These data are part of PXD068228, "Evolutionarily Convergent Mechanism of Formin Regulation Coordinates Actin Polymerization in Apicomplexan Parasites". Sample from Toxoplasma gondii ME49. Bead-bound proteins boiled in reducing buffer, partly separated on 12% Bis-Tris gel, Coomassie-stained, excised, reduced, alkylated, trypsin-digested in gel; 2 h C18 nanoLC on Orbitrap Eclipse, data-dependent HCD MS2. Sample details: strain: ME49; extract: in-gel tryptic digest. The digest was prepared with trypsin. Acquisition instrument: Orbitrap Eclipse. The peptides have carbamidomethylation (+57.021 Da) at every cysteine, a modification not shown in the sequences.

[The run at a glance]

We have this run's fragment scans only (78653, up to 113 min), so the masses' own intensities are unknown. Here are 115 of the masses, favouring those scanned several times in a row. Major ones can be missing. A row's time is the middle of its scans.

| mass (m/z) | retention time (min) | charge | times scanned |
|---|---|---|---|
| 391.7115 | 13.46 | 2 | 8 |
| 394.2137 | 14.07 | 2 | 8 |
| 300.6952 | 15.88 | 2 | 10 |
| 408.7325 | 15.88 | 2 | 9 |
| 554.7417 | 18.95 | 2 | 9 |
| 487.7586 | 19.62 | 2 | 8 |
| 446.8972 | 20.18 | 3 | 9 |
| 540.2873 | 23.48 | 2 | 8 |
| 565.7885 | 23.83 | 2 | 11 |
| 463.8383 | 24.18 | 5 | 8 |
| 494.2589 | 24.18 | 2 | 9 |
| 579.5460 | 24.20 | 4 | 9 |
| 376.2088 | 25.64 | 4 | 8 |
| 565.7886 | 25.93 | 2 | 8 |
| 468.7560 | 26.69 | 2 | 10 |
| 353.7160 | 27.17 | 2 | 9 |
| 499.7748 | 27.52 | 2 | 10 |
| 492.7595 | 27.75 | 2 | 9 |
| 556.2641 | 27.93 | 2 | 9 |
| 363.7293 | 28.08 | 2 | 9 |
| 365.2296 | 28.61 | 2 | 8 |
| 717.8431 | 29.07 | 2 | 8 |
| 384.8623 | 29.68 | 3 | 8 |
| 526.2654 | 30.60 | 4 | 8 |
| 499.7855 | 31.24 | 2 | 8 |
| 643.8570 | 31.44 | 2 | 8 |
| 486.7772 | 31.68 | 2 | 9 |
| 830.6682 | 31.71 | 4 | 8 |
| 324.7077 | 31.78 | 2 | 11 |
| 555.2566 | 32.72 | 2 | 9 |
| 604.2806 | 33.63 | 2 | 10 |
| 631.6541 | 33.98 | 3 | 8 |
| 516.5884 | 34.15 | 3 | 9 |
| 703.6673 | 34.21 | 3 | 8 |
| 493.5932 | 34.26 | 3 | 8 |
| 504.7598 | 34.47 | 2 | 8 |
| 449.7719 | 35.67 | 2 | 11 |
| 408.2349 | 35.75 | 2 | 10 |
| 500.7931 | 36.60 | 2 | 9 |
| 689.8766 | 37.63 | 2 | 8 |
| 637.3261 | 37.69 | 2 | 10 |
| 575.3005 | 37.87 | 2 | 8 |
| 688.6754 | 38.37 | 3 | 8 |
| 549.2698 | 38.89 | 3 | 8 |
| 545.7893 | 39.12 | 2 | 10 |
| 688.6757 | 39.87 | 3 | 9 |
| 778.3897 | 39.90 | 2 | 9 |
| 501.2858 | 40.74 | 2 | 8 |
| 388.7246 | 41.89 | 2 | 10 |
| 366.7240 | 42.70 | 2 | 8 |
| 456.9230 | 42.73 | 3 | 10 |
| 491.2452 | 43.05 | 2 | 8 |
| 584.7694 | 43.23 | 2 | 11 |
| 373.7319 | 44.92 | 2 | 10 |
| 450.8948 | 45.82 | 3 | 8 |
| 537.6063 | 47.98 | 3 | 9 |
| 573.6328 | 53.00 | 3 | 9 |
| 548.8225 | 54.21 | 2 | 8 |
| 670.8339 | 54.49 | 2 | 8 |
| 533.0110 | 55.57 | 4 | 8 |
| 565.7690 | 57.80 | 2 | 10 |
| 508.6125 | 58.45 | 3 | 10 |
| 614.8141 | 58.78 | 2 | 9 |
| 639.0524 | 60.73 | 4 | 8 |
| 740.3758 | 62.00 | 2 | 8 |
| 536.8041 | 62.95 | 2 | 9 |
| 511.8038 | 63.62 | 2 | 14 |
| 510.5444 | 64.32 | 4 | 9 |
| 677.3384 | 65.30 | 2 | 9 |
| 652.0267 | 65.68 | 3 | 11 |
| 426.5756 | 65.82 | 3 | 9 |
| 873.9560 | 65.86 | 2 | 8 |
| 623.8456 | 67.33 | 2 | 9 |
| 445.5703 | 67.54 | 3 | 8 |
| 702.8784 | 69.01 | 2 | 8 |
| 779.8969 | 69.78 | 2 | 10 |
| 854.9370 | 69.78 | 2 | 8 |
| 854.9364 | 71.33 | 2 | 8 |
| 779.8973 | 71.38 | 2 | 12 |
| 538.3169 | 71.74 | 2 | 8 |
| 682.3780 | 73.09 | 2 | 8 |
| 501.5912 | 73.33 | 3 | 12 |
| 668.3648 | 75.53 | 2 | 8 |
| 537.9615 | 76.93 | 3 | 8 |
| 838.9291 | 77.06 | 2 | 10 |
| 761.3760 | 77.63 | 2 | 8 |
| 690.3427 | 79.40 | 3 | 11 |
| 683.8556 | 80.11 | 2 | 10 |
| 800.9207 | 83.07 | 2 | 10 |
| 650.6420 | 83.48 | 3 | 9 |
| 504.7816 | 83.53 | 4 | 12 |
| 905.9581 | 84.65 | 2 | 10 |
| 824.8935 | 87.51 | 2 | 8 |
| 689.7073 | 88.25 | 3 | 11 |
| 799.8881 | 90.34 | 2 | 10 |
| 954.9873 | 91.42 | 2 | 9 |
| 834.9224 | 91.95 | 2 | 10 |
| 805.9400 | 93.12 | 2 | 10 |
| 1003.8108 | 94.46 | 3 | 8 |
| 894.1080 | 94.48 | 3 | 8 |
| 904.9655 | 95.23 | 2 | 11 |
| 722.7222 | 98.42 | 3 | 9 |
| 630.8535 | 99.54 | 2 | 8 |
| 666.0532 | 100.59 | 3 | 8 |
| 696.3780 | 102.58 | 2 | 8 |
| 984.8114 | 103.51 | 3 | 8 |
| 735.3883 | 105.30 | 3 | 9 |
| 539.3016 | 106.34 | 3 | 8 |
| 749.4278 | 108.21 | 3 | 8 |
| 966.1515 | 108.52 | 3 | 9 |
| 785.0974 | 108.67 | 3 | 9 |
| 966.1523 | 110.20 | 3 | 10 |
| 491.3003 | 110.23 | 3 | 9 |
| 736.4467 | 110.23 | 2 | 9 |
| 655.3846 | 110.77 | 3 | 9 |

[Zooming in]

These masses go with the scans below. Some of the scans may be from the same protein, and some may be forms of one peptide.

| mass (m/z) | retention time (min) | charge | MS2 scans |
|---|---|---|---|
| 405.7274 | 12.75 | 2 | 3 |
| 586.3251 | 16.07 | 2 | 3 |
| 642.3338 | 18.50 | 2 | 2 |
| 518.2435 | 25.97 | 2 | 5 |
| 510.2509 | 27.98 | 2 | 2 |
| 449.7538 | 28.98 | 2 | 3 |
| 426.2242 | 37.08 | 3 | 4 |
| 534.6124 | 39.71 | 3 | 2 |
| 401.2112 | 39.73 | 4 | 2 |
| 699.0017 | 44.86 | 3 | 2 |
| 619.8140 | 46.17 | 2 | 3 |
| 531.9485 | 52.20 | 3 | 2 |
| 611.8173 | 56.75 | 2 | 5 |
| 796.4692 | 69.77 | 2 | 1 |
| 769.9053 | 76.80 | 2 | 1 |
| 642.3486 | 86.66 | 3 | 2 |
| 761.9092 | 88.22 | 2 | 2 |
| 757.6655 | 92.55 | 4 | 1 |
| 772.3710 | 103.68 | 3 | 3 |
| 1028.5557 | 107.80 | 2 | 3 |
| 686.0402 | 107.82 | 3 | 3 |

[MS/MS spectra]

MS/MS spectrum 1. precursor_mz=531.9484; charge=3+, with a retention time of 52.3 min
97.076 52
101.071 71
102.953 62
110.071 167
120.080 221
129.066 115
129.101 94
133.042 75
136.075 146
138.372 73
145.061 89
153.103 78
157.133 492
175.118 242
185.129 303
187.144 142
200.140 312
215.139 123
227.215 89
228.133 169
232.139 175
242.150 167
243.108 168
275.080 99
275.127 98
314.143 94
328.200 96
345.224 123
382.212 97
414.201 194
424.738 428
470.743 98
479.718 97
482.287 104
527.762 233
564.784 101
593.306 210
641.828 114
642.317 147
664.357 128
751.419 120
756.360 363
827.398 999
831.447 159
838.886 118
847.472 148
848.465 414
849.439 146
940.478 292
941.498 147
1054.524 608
Leading candidate: LAGANINIANCHLGR
ID confidence: 99%
Competing matches: nothing close
What each peak is: 101.071 int. AG-CO; 110.071 imm(H); 129.066 int. AG; 133.042 imm(C(cam)); 157.133 a2+; 175.118 y1+; 185.129 b2+; 200.140 int. NI-CO; 228.133 int. NI; 232.139 y2+; 242.150 b3+; 243.108 int. GAN; 275.080 int. NC; 314.143 int. AGAN; 328.200 y3-NH3+; 345.224 y3+; 414.201 y7++; 470.743 y8++; 482.287 y4+; 527.762 y9++; 642.317 y5+; 756.360 y6+; 827.398 y7+; 940.478 y8+; 1054.524 y9+

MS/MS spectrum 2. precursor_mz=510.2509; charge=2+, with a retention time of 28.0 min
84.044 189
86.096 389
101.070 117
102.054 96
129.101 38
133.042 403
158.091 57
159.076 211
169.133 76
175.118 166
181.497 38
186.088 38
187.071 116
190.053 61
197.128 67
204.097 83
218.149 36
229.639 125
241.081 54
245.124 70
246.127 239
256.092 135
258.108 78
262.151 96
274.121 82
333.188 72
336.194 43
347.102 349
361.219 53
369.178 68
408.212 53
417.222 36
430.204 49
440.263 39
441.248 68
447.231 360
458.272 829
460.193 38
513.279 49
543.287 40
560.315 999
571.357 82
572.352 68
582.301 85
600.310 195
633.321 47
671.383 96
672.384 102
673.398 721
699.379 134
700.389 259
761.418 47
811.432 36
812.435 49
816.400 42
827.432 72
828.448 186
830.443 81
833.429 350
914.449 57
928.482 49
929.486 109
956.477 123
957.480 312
Leading candidate: DACIINASR
ID confidence: 99%
Competing matches: nothing close
What each peak is: 86.096 imm(L/I); 133.042 imm(C(cam)); 158.091 y1-NH3+; 159.076 a2+; 175.118 y1+; 186.088 int. NA; 187.071 b2+; 245.124 y2-NH3+; 246.127 int. CI-CO; 262.151 y2+; 274.121 int. CI; 333.188 y3+; 347.102 b3+; 408.212 y7-H2O++; 417.222 y7++; 430.204 y4-NH3+; 447.231 y4+; 543.287 y5-NH3+; 560.315 y5+; 673.398 y6+; 816.400 y7-NH3+; 833.429 y7+

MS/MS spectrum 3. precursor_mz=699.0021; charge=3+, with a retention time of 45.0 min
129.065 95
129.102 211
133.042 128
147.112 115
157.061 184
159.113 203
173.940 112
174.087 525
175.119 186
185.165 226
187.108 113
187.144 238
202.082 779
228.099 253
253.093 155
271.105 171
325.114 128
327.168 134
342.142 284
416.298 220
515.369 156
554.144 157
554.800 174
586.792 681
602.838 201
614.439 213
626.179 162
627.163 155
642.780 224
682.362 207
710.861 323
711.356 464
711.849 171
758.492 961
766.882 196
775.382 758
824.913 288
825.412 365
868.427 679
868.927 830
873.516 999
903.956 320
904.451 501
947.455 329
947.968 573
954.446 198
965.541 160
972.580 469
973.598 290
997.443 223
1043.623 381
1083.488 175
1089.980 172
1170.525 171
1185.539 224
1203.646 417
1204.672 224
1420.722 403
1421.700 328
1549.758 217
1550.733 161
Leading candidate: NSSASVEGCCAVDGSVVLRK
ID confidence: 99%
Competing matches: nothing close
What each peak is: 129.102 y1-H2O+; 133.042 imm(C(cam)); 147.112 y1+; 159.113 int. SV-CO; 174.087 a2+; 187.108 int. SV; 202.082 b2+; 271.105 b3-H2O+; 342.142 b4-H2O+; 416.298 y3+; 515.369 y4+; 614.439 y5+; 710.861 y13++; 711.356 y13++ 13C; 758.492 y7+; 775.382 y14++; 824.913 y15++; 825.412 y15++ 13C; 868.427 y16++; 868.927 y16++ 13C; 873.516 y8+; 903.956 y17++; 904.451 y17++ 13C; 947.455 y18++; 972.580 y9+; 1043.623 y10+; 1203.646 y11+; 1420.722 y13+; 1549.758 y14+

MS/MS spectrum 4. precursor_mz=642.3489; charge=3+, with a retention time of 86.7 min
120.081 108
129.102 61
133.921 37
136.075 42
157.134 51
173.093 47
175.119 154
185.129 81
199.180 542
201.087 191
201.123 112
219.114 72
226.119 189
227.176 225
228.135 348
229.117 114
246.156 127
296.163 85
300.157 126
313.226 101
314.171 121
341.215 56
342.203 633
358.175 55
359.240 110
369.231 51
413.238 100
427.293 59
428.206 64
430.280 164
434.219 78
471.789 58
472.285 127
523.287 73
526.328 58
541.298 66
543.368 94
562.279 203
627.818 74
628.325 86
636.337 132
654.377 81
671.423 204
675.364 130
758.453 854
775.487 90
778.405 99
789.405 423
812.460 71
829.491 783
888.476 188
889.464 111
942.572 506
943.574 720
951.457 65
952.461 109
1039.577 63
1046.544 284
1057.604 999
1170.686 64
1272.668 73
Leading candidate: EALLGGLPQSAVNLQCVR
ID confidence: 99%
Competing matches: nothing close
What each peak is: 173.093 a2+; 175.119 y1+; 201.087 b2+; 228.135 int. LGG; 296.163 b3-H2O+; 314.171 b3+; 434.219 y3+; 523.287 b6-H2O+; 541.298 b6+; 562.279 y4+; 627.818 y11-NH3++; 628.325 y11-NH3++ 13C; 636.337 y11++; 654.377 b7+; 675.364 y5+; 789.405 y6+; 888.476 y7+; 1046.544 y9+
Apparently also in the isolation window: LLDLASQLAIAR, 2+, precursor 642.39. Ions: 227.176 b2+; 246.156 y2+; 342.203 b3+; 359.240 y3+; 430.280 y4+; 526.328 b5+; 671.423 y6+; 758.453 y7+; 829.491 y8+; 942.572 y9+; 1057.604 y10+; 1170.686 y11+

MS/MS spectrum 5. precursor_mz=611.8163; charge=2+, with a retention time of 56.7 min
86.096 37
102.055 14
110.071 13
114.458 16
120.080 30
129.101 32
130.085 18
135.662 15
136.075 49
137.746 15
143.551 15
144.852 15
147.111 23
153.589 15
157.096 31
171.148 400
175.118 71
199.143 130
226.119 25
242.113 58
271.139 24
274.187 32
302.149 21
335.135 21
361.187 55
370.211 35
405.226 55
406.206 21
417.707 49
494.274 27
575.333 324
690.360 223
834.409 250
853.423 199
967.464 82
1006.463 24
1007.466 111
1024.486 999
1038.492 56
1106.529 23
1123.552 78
Leading candidate: VVGNYDGLMVR
ID confidence: 99%
Competing matches: nothing close
What each peak is: 86.096 imm(L/I); 129.101 int. VG-CO; 136.075 imm(Y); 157.096 int. VG; 171.148 a2+; 175.118 y1+; 199.143 b2+; 271.139 int. VGN; 274.187 y2+; 335.135 int. GNY; 370.211 b4+; 405.226 y3+; 575.333 y5+; 690.360 y6+; 853.423 y7+; 967.464 y8+; 1007.466 y9-NH3+; 1024.486 y9+; 1106.529 y10-NH3+; 1123.552 y10+

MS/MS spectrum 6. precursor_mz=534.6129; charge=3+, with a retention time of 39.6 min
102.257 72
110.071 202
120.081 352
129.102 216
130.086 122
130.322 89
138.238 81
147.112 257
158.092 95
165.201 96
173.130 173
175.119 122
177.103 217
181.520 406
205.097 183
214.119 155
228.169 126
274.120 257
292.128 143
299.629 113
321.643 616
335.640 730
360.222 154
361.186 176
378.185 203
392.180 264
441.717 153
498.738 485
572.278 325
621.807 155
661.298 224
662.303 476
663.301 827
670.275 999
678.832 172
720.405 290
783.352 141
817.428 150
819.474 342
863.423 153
Leading candidate: TRCDHIVNFVNVK
ID confidence: 99%
Competing matches: nothing close
What each peak is: 110.071 imm(H); 120.081 imm(F); 129.102 y1-H2O+; 130.086 y1-NH3+; 147.112 y1+; 214.119 int. VN; 228.169 y2-H2O+; 335.640 b5++; 360.222 y3+; 361.186 int. VNF; 392.180 b6++; 441.717 b7++; 498.738 b8++; 572.278 b9++; 621.807 b10++; 670.275 b5+; 678.832 b11++; 720.405 y6+; 783.352 b6+; 819.474 y7+

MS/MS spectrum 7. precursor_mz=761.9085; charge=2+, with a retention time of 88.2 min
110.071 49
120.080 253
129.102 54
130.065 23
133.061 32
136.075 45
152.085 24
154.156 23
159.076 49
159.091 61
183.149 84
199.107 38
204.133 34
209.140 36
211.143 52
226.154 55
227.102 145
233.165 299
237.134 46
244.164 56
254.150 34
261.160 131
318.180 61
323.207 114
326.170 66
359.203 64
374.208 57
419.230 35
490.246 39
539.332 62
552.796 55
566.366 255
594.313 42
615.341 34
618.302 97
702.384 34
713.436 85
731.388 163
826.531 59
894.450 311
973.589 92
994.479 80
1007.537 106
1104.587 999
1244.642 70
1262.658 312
Leading candidate: FLGTPIYLQMPSR
ID confidence: 99%
Competing matches: nothing close
What each peak is: 120.080 imm(F); 136.075 imm(Y); 159.076 int. GT; 183.149 int. PI-CO; 199.107 int. TP; 211.143 int. PI; 233.165 a2+; 261.160 b2+; 318.180 b3+; 359.203 y3+; 374.208 int. PIY; 419.230 b4+; 490.246 y4+; 552.796 y9++; 594.313 y10-H2O++; 618.302 y5+; 731.388 y6+; 894.450 y7+; 1007.537 y8+; 1104.587 y9+; 1244.642 b11-NH3+; 1262.658 y11+

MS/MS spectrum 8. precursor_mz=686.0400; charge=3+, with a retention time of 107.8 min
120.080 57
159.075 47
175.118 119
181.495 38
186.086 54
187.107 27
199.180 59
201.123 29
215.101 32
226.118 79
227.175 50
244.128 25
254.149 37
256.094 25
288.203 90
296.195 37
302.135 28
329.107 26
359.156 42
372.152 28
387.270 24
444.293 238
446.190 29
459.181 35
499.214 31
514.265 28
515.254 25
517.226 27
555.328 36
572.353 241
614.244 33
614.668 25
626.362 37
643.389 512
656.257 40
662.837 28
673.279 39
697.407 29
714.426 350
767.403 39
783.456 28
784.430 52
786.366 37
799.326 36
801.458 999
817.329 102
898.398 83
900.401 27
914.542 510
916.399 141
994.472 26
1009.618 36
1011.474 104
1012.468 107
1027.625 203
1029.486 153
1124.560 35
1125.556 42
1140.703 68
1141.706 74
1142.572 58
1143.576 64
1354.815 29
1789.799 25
Leading candidate: GSVDSANADVLLLSAAQGVLR
ID confidence: 99%
Competing matches: nothing close
What each peak is: 159.075 int. SA; 175.118 y1+; 186.086 int. AN; 187.107 int. SV; 199.180 int. LL-CO; 201.123 int. LS; 215.101 int. VD; 226.118 b3-H2O+; 227.175 int. LL; 244.128 b3+; 288.203 y2+; 302.135 int. SVD; 359.156 b4+; 372.152 int. ANAD; 387.270 y3+; 444.293 y4+; 446.190 b5+; 499.214 b6-H2O+; 517.226 b6+; 555.328 y5-NH3+; 572.353 y5+; 614.244 b7-NH3+; 626.362 y6-NH3+; 643.389 y6+; 697.407 y7-NH3+; 714.426 y7+; 783.456 y8-H2O+; 784.430 y8-NH3+; 799.326 b9-H2O+; 801.458 y8+; 817.329 b9+; 898.398 b10-H2O+; 914.542 y9+; 916.399 b10+; 1009.618 y10-H2O+; 1011.474 b11-H2O+; 1012.468 b11-NH3+; 1027.625 y10+; 1029.486 b11+; 1124.560 b12-H2O+; 1125.556 b12-H2O+ 13C; 1140.703 y11+; 1141.706 y11+ 13C; 1142.572 b12+; 1143.576 b12+ 13C; 1354.815 y13+

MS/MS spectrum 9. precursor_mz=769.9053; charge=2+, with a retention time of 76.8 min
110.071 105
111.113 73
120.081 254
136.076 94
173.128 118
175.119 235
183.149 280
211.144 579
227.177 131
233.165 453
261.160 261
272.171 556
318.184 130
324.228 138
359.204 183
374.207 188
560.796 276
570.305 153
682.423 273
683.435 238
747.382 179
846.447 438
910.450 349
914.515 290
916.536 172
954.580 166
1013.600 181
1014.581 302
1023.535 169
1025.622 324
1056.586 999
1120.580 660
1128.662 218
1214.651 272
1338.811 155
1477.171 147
Compared with scan 7, this peptide measures about 15.99 Da heavier. The peaks in common include that scan's b2+, b3+ and y3+. Shifted by that mass, divided by the ion's charge: that scan's y6+ to 747.382, y7+ to 910.450, y8+ to 1023.535, y9+ to 1120.580, y9++ to 560.796.
Leading candidate: FLGTPIYLQM[Oxidation]PSR
ID confidence: 99%
Competing matches: nothing close
What each peak is: 120.081 imm(F); 136.076 imm(Y); 175.119 y1+; 233.165 a2+; 261.160 b2+; 318.184 b3+; 359.204 y3+; 374.207 int. PIY; 560.796 y9++; 747.382 y6+; 846.447 y7-CH4SO+; 910.450 y7+; 1023.535 y8+; 1056.586 y9-CH4SO+; 1120.580 y9+; 1214.651 y11-CH4SO+

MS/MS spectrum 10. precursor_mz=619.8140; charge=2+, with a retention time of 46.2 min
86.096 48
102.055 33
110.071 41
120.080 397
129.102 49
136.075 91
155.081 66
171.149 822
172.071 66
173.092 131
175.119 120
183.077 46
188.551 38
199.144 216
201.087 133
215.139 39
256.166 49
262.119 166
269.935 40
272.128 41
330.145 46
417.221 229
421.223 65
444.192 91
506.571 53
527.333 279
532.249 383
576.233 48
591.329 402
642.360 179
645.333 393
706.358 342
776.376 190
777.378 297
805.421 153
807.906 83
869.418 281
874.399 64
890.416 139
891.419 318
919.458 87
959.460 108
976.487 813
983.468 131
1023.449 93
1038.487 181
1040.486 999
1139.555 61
Compared with scan 5, the neutral mass is about 16.00 Da heavier. The peaks in common include that scan's b2+ and y1+. Shifted by that mass: that scan's y3+ to 421.223, y5+ to 591.329, y6+ to 706.358, y7+ to 869.418, y8+ to 983.468.
Leading candidate: VVGNYDGLM[Oxidation]VR
ID confidence: 99%
Competing matches: nothing close
What each peak is: 86.096 imm(L/I); 136.075 imm(Y); 171.149 a2+; 172.071 int. GN; 175.119 y1+; 199.144 b2+; 256.166 b3+; 421.223 y3+; 527.333 y5-CH4SO+; 591.329 y5+; 642.360 y6-CH4SO+; 706.358 y6+; 805.421 y7-CH4SO+; 869.418 y7+; 919.458 y8-CH4SO+; 976.487 y9-CH4SO+; 983.468 y8+; 1023.449 y9-NH3+; 1040.486 y9+; 1139.555 y10+

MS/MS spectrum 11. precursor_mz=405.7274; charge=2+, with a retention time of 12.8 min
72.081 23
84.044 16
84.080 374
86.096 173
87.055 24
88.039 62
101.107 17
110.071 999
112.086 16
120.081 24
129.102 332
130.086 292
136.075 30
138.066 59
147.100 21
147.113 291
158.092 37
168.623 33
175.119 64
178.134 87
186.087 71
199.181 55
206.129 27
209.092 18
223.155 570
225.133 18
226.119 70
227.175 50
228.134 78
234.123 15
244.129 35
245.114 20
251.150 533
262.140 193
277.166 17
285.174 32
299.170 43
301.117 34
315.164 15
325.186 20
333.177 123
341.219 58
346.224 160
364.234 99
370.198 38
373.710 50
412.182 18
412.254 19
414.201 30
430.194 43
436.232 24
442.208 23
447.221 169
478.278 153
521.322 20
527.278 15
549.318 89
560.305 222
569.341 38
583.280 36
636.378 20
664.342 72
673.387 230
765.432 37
Leading candidate: HLINADK
ID confidence: 99%
Competing matches: nothing close
What each peak is: 84.080 imm(K-NH3); 86.096 imm(L/I); 87.055 imm(N); 88.039 imm(D); 101.107 imm(K); 110.071 imm(H); 129.102 y1-H2O+; 130.086 y1-NH3+; 147.113 y1+; 158.092 int. NA-CO; 186.087 int. NA; 199.181 int. LI-CO; 223.155 a2+; 227.175 int. LI; 228.134 int. IN; 244.129 y2-H2O+; 245.114 y2-NH3+; 251.150 b2+; 262.140 y2+; 299.170 int. INA; 315.164 y3-H2O+; 333.177 y3+; 341.219 int. LIN; 346.224 b3-H2O+; 364.234 b3+; 412.254 int. LINA; 414.201 int. INAD; 430.194 y4-NH3+; 447.221 y4+; 478.278 b4+; 521.322 a5+; 549.318 b5+; 560.305 y5+; 664.342 b6+; 673.387 y6+

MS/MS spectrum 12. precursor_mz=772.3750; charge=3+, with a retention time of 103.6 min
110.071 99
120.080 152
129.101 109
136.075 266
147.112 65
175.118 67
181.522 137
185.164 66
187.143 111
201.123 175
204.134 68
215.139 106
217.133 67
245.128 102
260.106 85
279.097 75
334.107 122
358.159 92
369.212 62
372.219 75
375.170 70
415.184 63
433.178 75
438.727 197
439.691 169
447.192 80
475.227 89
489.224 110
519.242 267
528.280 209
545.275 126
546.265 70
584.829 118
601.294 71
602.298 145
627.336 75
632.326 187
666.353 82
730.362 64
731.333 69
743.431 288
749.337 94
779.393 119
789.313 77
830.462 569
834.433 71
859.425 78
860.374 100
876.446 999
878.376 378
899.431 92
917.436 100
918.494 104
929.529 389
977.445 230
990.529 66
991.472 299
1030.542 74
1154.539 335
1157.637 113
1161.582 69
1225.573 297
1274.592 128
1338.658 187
Leading candidate: VCTALGM[Oxidation]EVLAYDPFINEEK
ID confidence: 90%
Competing matches: nothing close
What each peak is: 120.080 imm(F); 129.101 y1-H2O+; 136.075 imm(Y); 147.112 y1+; 217.133 int. PF-CO; 245.128 int. PF; 260.106 b2+; 279.097 int. YD; 334.107 int. GM[Oxidation]E; 433.178 int. GM[Oxidation]EV; 438.727 y7++; 447.192 int. LGM[Oxidation]E; 519.242 y4+; 545.275 b5+; 602.298 b6+; 632.326 y5+; 749.337 b7+; 779.393 y6+; 859.425 y7-NH3+; 876.446 y7+; 878.376 b8+; 977.445 b9+; 991.472 y8+; 1154.539 y9+; 1225.573 y10+; 1338.658 y11+
Apparently also in the isolation window: TLTAVQDGMLEDIVSPTEIVGK, 3+, precursor 772.74. Ions: 204.134 y2+; 215.139 b2+; 743.431 y7+; 830.462 y8+; 917.436 b9+; 929.529 y9+; 1157.637 y11+; 1274.592 b12+

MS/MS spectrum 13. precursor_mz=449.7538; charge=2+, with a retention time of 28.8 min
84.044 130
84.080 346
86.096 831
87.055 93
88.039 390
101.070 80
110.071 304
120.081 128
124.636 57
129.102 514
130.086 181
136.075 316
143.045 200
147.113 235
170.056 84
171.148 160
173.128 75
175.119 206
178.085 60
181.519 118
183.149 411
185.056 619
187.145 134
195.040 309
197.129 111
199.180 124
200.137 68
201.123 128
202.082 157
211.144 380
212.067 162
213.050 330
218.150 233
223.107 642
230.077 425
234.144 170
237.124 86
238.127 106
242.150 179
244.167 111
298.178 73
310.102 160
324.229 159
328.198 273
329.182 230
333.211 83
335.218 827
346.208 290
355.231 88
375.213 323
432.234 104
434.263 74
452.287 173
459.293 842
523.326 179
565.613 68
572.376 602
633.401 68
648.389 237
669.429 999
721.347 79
Leading candidate: DNPLIQAK
ID confidence: 99%
Competing matches: nothing close
What each peak is: 84.044 imm(Q-NH3); 84.080 imm(K-NH3); 86.096 imm(L/I); 87.055 imm(N); 88.039 a1+; 101.070 imm(Q); 129.102 y1-H2O+; 130.086 y1-NH3+; 147.113 y1+; 183.149 int. PL-CO; 201.123 y2-NH3+; 202.082 a2+; 211.144 int. PL; 212.067 b2-H2O+; 213.050 b2-NH3+; 218.150 y2+; 230.077 b2+; 242.150 int. IQ; 310.102 b3-NH3+; 324.229 int. PLI; 328.198 y3-H2O+; 329.182 y3-NH3+; 335.218 y6++; 346.208 y3+; 355.231 int. LIQ; 452.287 int. PLIQ; 459.293 y4+; 523.326 int. PLIQA; 572.376 y5+; 669.429 y6+

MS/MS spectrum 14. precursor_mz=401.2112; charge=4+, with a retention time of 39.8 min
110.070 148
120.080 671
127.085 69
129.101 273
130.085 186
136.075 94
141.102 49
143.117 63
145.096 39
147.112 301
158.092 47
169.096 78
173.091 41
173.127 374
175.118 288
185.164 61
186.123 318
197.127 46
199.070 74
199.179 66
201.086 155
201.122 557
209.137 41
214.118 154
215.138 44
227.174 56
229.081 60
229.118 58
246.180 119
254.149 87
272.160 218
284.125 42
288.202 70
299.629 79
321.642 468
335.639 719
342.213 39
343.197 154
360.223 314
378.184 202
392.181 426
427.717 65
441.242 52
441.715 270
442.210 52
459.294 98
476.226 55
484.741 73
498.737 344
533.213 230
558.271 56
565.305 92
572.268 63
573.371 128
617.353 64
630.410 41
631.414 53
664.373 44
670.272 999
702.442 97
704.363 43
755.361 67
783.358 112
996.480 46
The same neutral mass as scan 6, in a different charge state and at about the same time. The peaks in common include that scan's b5++, b6+, b6++, b7++, b8++, b9++, y1+ and y3+.
Leading candidate: TRCDHIVNFVNVK
ID confidence: 99%
Competing matches: nothing close
What each peak is: 110.070 imm(H); 120.080 imm(F); 129.101 y1-H2O+; 130.085 y1-NH3+; 147.112 y1+; 186.123 int. VN-CO; 201.086 b3-NH3++; 214.118 int. VN; 246.180 y2+; 335.639 b5++; 342.213 y3-H2O+; 343.197 y3-NH3+; 360.223 y3+; 392.181 b6++; 441.715 b7++; 459.294 y4+; 498.737 b8++; 533.213 b4+; 572.268 b9++; 670.272 b5+; 755.361 a6+; 783.358 b6+

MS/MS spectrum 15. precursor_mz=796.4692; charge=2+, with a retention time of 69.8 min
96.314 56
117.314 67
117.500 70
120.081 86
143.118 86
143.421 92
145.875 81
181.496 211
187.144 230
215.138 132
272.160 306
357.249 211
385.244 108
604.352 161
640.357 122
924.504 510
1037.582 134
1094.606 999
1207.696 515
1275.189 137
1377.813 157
Leading candidate: TIGIIGLGQVGTHVAR
ID confidence: 90%
Competing matches: nothing close
What each peak is: 187.144 a2+; 215.138 b2+; 272.160 b3+; 357.249 a4+; 385.244 b4+; 604.352 y12++; 640.357 y6+; 924.504 y9+; 1037.582 y10+; 1094.606 y11+; 1207.696 y12+; 1377.813 y14+

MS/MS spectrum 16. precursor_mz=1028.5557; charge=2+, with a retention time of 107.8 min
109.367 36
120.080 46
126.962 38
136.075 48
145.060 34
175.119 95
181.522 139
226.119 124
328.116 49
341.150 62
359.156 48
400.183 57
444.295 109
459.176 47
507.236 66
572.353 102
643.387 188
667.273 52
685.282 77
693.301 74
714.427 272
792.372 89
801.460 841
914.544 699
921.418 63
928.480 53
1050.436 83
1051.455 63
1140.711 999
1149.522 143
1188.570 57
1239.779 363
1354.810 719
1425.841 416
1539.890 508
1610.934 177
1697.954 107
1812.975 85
The same neutral mass as scan 8, at another charge and at about the same time. Shared peaks include that scan's y4+, y5+, y6+, y7+, y8+, y9+, y11+ and y13+.
Leading candidate: GSVDSANADVLLLSAAQGVLR
ID confidence: 99%
Competing matches: nothing close
What each peak is: 145.060 b2+; 175.119 y1+; 226.119 b3-H2O+; 341.150 b4-H2O+; 359.156 b4+; 400.183 int. NADV; 444.295 y4+; 572.353 y5+; 643.387 y6+; 685.282 b8-NH3+; 714.427 y7+; 801.460 y8+; 914.544 y9+; 1140.711 y11+; 1239.779 y12+; 1354.810 y13+; 1425.841 y14+; 1539.890 y15+; 1610.934 y16+; 1697.954 y17+; 1812.975 y18+

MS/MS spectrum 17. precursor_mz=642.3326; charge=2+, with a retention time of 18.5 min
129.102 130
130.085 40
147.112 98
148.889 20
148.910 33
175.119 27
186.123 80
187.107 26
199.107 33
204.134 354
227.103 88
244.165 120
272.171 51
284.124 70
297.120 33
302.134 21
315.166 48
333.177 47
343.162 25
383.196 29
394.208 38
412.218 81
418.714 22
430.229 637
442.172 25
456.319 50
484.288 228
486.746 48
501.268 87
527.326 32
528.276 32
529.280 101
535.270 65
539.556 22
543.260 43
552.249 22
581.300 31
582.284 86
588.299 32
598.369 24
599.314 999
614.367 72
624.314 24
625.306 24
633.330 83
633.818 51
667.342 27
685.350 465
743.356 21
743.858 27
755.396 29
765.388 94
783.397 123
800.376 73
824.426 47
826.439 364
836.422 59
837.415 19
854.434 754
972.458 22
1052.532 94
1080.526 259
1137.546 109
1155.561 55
Leading candidate: RLVDDPSAPEGK
ID confidence: 99%
Competing matches: nothing close
What each peak is: 129.102 y1-H2O+; 130.085 y1-NH3+; 147.112 y1+; 186.123 y2-H2O+; 187.107 y2-NH3+; 199.107 int. PE-CO; 204.134 y2+; 227.103 int. PE; 284.124 int. PEG; 315.166 y3-H2O+; 333.177 y3+; 383.196 b7-H2O++; 412.218 y4-H2O+; 418.714 b8-H2O++; 430.229 y4+; 484.288 b4+; 501.268 y5+; 581.300 b5-H2O+; 582.284 b5-NH3+; 588.299 y6+; 599.314 b5+; 633.330 p-H2O++; 633.818 p-NH3++; 667.342 y7-H2O+; 685.350 y7+; 765.388 b7-H2O+; 783.397 b7+; 800.376 y8+; 826.439 a8+; 836.422 b8-H2O+; 837.415 b8-NH3+; 854.434 b8+; 1052.532 a10+; 1080.526 b10+; 1137.546 b11+

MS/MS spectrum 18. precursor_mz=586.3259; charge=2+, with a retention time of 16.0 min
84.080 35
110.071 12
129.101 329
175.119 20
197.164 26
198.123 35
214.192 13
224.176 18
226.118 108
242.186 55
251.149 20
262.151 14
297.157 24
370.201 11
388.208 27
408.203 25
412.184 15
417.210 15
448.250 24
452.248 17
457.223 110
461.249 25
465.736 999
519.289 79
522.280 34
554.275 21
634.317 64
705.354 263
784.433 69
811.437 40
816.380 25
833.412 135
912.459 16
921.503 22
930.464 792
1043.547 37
Leading candidate: KIPQADASVSR
ID confidence: 99%
Competing matches: nothing close
What each peak is: 84.080 imm(K-NH3); 175.119 y1+; 198.123 int. PQ-CO; 214.192 a2+; 224.176 b2-H2O+; 226.118 int. PQ; 242.186 b2+; 262.151 y2+; 297.157 int. PQA; 408.203 y8-H2O++; 412.184 int. PQAD; 417.210 y8++; 448.250 y4+; 457.223 y9-NH3++; 465.736 y9++; 519.289 y5+; 522.280 y10++; 634.317 y6+; 705.354 y7+; 811.437 b8+; 816.380 y8-NH3+; 833.412 y8+; 912.459 y9-H2O+; 930.464 y9+; 1043.547 y10+

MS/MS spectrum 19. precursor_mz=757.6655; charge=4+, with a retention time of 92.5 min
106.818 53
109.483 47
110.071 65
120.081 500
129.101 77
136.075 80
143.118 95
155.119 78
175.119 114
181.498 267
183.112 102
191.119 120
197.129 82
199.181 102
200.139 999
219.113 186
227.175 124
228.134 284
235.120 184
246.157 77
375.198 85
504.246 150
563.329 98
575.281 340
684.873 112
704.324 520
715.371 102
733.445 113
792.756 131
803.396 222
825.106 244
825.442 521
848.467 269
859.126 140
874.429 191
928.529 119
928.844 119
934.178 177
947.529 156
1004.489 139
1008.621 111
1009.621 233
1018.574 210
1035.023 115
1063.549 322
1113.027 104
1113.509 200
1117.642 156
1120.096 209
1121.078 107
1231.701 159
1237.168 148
Leading candidate: NIILTPHIGASTLEAQHNVAVDVALQFR
ID confidence: 99%
Competing matches: nothing close
What each peak is: 110.071 imm(H); 120.081 imm(F); 175.119 y1+; 199.181 int. II-CO; 200.139 a2+; 227.175 int. II; 228.134 b2+; 235.120 int. PH; 563.329 y4+; 684.873 y12++; 733.445 y6+; 792.756 y22+++; 825.106 y23+++; 825.442 y23+++ 13C; 848.467 y7+; 934.178 y26+++; 947.529 y8+; 1018.574 y9+; 1063.549 y20++; 1117.642 b11+; 1120.096 y21++; 1231.701 y11+; 1237.168 y23++

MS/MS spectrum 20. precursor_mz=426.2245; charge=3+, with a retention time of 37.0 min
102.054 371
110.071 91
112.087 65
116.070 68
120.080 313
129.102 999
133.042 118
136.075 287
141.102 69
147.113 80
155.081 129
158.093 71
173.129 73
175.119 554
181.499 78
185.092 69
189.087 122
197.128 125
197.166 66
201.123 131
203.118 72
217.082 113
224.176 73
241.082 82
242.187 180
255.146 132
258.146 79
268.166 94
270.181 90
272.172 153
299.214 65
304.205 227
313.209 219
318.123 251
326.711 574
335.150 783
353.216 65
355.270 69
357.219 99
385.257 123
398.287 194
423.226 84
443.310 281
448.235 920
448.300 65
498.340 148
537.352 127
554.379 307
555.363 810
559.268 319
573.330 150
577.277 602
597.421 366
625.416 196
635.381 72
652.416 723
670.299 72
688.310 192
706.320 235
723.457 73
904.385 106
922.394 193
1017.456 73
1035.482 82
Leading candidate: LKLSEEELCR
ID confidence: 99%
Competing matches: nothing close
What each peak is: 102.054 imm(E); 112.087 imm(R-NH3); 133.042 imm(C(cam)); 158.093 y1-NH3+; 175.119 y1+; 224.176 b2-H2O+; 242.187 b2+; 318.123 y2-NH3+; 335.150 y2+; 355.270 b3+; 448.235 y3+; 559.268 y4-H2O+; 577.277 y4+; 688.310 y5-H2O+; 706.320 y5+; 904.385 y7-H2O+; 922.394 y7+; 1035.482 y8+

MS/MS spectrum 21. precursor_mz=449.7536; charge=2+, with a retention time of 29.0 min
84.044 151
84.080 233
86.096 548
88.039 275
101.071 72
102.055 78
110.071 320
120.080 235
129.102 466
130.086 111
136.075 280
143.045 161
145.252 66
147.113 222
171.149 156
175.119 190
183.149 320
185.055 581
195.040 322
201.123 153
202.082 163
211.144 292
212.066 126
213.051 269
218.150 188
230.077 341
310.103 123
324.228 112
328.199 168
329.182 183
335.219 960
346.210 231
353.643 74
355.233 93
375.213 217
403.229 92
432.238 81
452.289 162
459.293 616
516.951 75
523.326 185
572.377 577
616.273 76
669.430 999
Same precursor as scan 13 and at about the same time. Shared peaks include that scan's b2+, y1+, y2+, y3+, y4+, y5+, y6+ and y6++.
Leading candidate: DNPLIQAK
ID confidence: 99%
Competing matches: nothing close
What each peak is: 84.044 imm(Q-NH3); 84.080 imm(K-NH3); 86.096 imm(L/I); 88.039 a1+; 101.071 imm(Q); 129.102 y1-H2O+; 130.086 y1-NH3+; 147.113 y1+; 183.149 int. PL-CO; 201.123 y2-NH3+; 202.082 a2+; 211.144 int. PL; 212.066 b2-H2O+; 213.051 b2-NH3+; 218.150 y2+; 230.077 b2+; 310.103 b3-NH3+; 324.228 int. PLI; 328.199 y3-H2O+; 329.182 y3-NH3+; 335.219 y6++; 346.210 y3+; 355.233 int. LIQ; 452.289 int. PLIQ; 459.293 y4+; 523.326 int. PLIQA; 572.377 y5+; 669.430 y6+

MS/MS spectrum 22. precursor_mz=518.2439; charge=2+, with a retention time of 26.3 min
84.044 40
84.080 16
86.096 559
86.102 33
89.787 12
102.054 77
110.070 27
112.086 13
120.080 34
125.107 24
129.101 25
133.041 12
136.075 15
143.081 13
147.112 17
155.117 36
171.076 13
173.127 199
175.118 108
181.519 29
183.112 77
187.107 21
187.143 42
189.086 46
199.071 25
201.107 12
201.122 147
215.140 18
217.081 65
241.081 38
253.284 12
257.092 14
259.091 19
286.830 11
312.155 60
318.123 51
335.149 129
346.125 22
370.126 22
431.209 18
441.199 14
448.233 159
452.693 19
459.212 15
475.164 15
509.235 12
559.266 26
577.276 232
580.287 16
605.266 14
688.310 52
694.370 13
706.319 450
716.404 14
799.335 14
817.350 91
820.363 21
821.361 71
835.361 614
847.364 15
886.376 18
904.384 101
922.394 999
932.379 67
Relative to scan 20, the neutral mass is about 241.18 Da lighter. Recurring here: that scan's y1+, y2+, y3+, y4+, y5+ and y7+.
Leading candidate: LSEEELCR
ID confidence: 99%
Competing matches: nothing close
What each peak is: 84.044 imm(E-H2O); 86.096 imm(L/I); 102.054 imm(E); 112.086 imm(R-NH3); 173.127 a2+; 175.118 y1+; 183.112 b2-H2O+; 189.086 int. SE-CO; 199.071 int. SE-H2O; 201.122 b2+; 217.081 int. SE; 241.081 int. EE-H2O; 259.091 int. EE; 312.155 b3-H2O+; 318.123 y2-NH3+; 335.149 y2+; 346.125 int. SEE; 431.209 y3-NH3+; 441.199 b4-H2O+; 448.233 y3+; 452.693 y7-H2O++; 459.212 b4+; 475.164 int. SEEE; 509.235 p-H2O++; 559.266 y4-H2O+; 577.276 y4+; 688.310 y5-H2O+; 706.319 y5+; 817.350 y6-H2O+; 835.361 y6+; 904.384 y7-H2O+; 922.394 y7+

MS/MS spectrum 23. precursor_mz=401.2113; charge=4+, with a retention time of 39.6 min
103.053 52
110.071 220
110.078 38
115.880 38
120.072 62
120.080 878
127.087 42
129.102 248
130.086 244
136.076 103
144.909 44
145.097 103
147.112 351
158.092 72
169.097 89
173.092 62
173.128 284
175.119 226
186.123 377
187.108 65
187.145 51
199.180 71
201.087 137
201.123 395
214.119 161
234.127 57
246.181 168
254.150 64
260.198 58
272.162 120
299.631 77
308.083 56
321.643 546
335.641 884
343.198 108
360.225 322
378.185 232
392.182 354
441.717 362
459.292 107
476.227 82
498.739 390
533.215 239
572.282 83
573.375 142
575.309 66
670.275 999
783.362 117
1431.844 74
Same precursor as scan 14 and at about the same time. Recurring here: scan 14's b6+, b6++, b7++, b8++, y1+, y2+, y3+ and y4+.
Leading candidate: TRCDHIVNFVNVK
ID confidence: 99%
Competing matches: nothing close
What each peak is: 110.071 imm(H); 120.080 imm(F); 129.102 y1-H2O+; 130.086 y1-NH3+; 147.112 y1+; 186.123 int. VN-CO; 201.087 b3-NH3++; 214.119 int. VN; 246.181 y2+; 335.641 b5++; 343.198 y3-NH3+; 360.225 y3+; 392.182 b6++; 441.717 b7++; 459.292 y4+; 498.739 b8++; 533.215 b4+; 670.275 b5+; 783.362 b6+

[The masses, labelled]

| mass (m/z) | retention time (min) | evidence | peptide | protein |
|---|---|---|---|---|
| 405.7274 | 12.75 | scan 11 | HLINADK | D-3-phosphoglycerate dehydrogenase (A0A125YMY9) |
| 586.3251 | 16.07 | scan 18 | KIPQADASVSR | D-3-phosphoglycerate dehydrogenase (A0A125YMY9) |
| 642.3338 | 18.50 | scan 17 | RLVDDPSAPEGK | D-3-phosphoglycerate dehydrogenase (A0A125YMY9) |
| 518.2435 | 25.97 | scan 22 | LSEEELCR | D-3-phosphoglycerate dehydrogenase (A0A125YMY9) |
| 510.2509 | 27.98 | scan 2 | DACIINASR | D-3-phosphoglycerate dehydrogenase (A0A125YMY9) |
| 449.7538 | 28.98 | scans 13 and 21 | DNPLIQAK | D-3-phosphoglycerate dehydrogenase (A0A125YMY9) |
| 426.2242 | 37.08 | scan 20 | LKLSEEELCR | D-3-phosphoglycerate dehydrogenase (A0A125YMY9) |
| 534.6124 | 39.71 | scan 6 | TRCDHIVNFVNVK | D-3-phosphoglycerate dehydrogenase (A0A125YMY9) |
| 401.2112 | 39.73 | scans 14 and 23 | TRCDHIVNFVNVK | D-3-phosphoglycerate dehydrogenase (A0A125YMY9) |
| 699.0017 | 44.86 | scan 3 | NSSASVEGCCAVDGSVVLRK | D-3-phosphoglycerate dehydrogenase (A0A125YMY9) |
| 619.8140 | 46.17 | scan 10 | VVGNYDGLM[Oxidation]VR | D-3-phosphoglycerate dehydrogenase (A0A125YMY9) |
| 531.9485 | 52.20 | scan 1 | LAGANINIANCHLGR | D-3-phosphoglycerate dehydrogenase (A0A125YMY9) |
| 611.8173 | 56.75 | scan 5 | VVGNYDGLMVR | D-3-phosphoglycerate dehydrogenase (A0A125YMY9) |
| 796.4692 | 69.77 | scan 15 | TIGIIGLGQVGTHVAR | D-3-phosphoglycerate dehydrogenase (A0A125YMY9) |
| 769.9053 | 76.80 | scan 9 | FLGTPIYLQM[Oxidation]PSR | D-3-phosphoglycerate dehydrogenase (A0A125YMY9) |
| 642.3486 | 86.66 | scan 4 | EALLGGLPQSAVNLQCVR | D-3-phosphoglycerate dehydrogenase (A0A125YMY9) |
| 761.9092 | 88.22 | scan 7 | FLGTPIYLQMPSR | D-3-phosphoglycerate dehydrogenase (A0A125YMY9) |
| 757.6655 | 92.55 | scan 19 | NIILTPHIGASTLEAQHNVAVDVALQFR | D-3-phosphoglycerate dehydrogenase (A0A125YMY9) |
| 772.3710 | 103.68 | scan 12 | VCTALGM[Oxidation]EVLAYDPFINEEK | D-3-phosphoglycerate dehydrogenase (A0A125YMY9) |
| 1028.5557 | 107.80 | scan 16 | GSVDSANADVLLLSAAQGVLR | D-3-phosphoglycerate dehydrogenase (A0A125YMY9) |
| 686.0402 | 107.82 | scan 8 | GSVDSANADVLLLSAAQGVLR | D-3-phosphoglycerate dehydrogenase (A0A125YMY9) |

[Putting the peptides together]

- Scans 1, 2, 3, 4, 5, 6, 7, 8, 9, 10, 11, 12, 13, 14, 15, 16, 17, 18, 19, 20, 21, 22 and 23: 17 peptides of D-3-phosphoglycerate dehydrogenase (TGME49_239820, A0A125YMY9). These scans cover residues 42-62, 128-138, 155-190, 223-229, 236-244, 279-286, 291-336, 371-404, 438-470 and 533-559 of its 604 residues.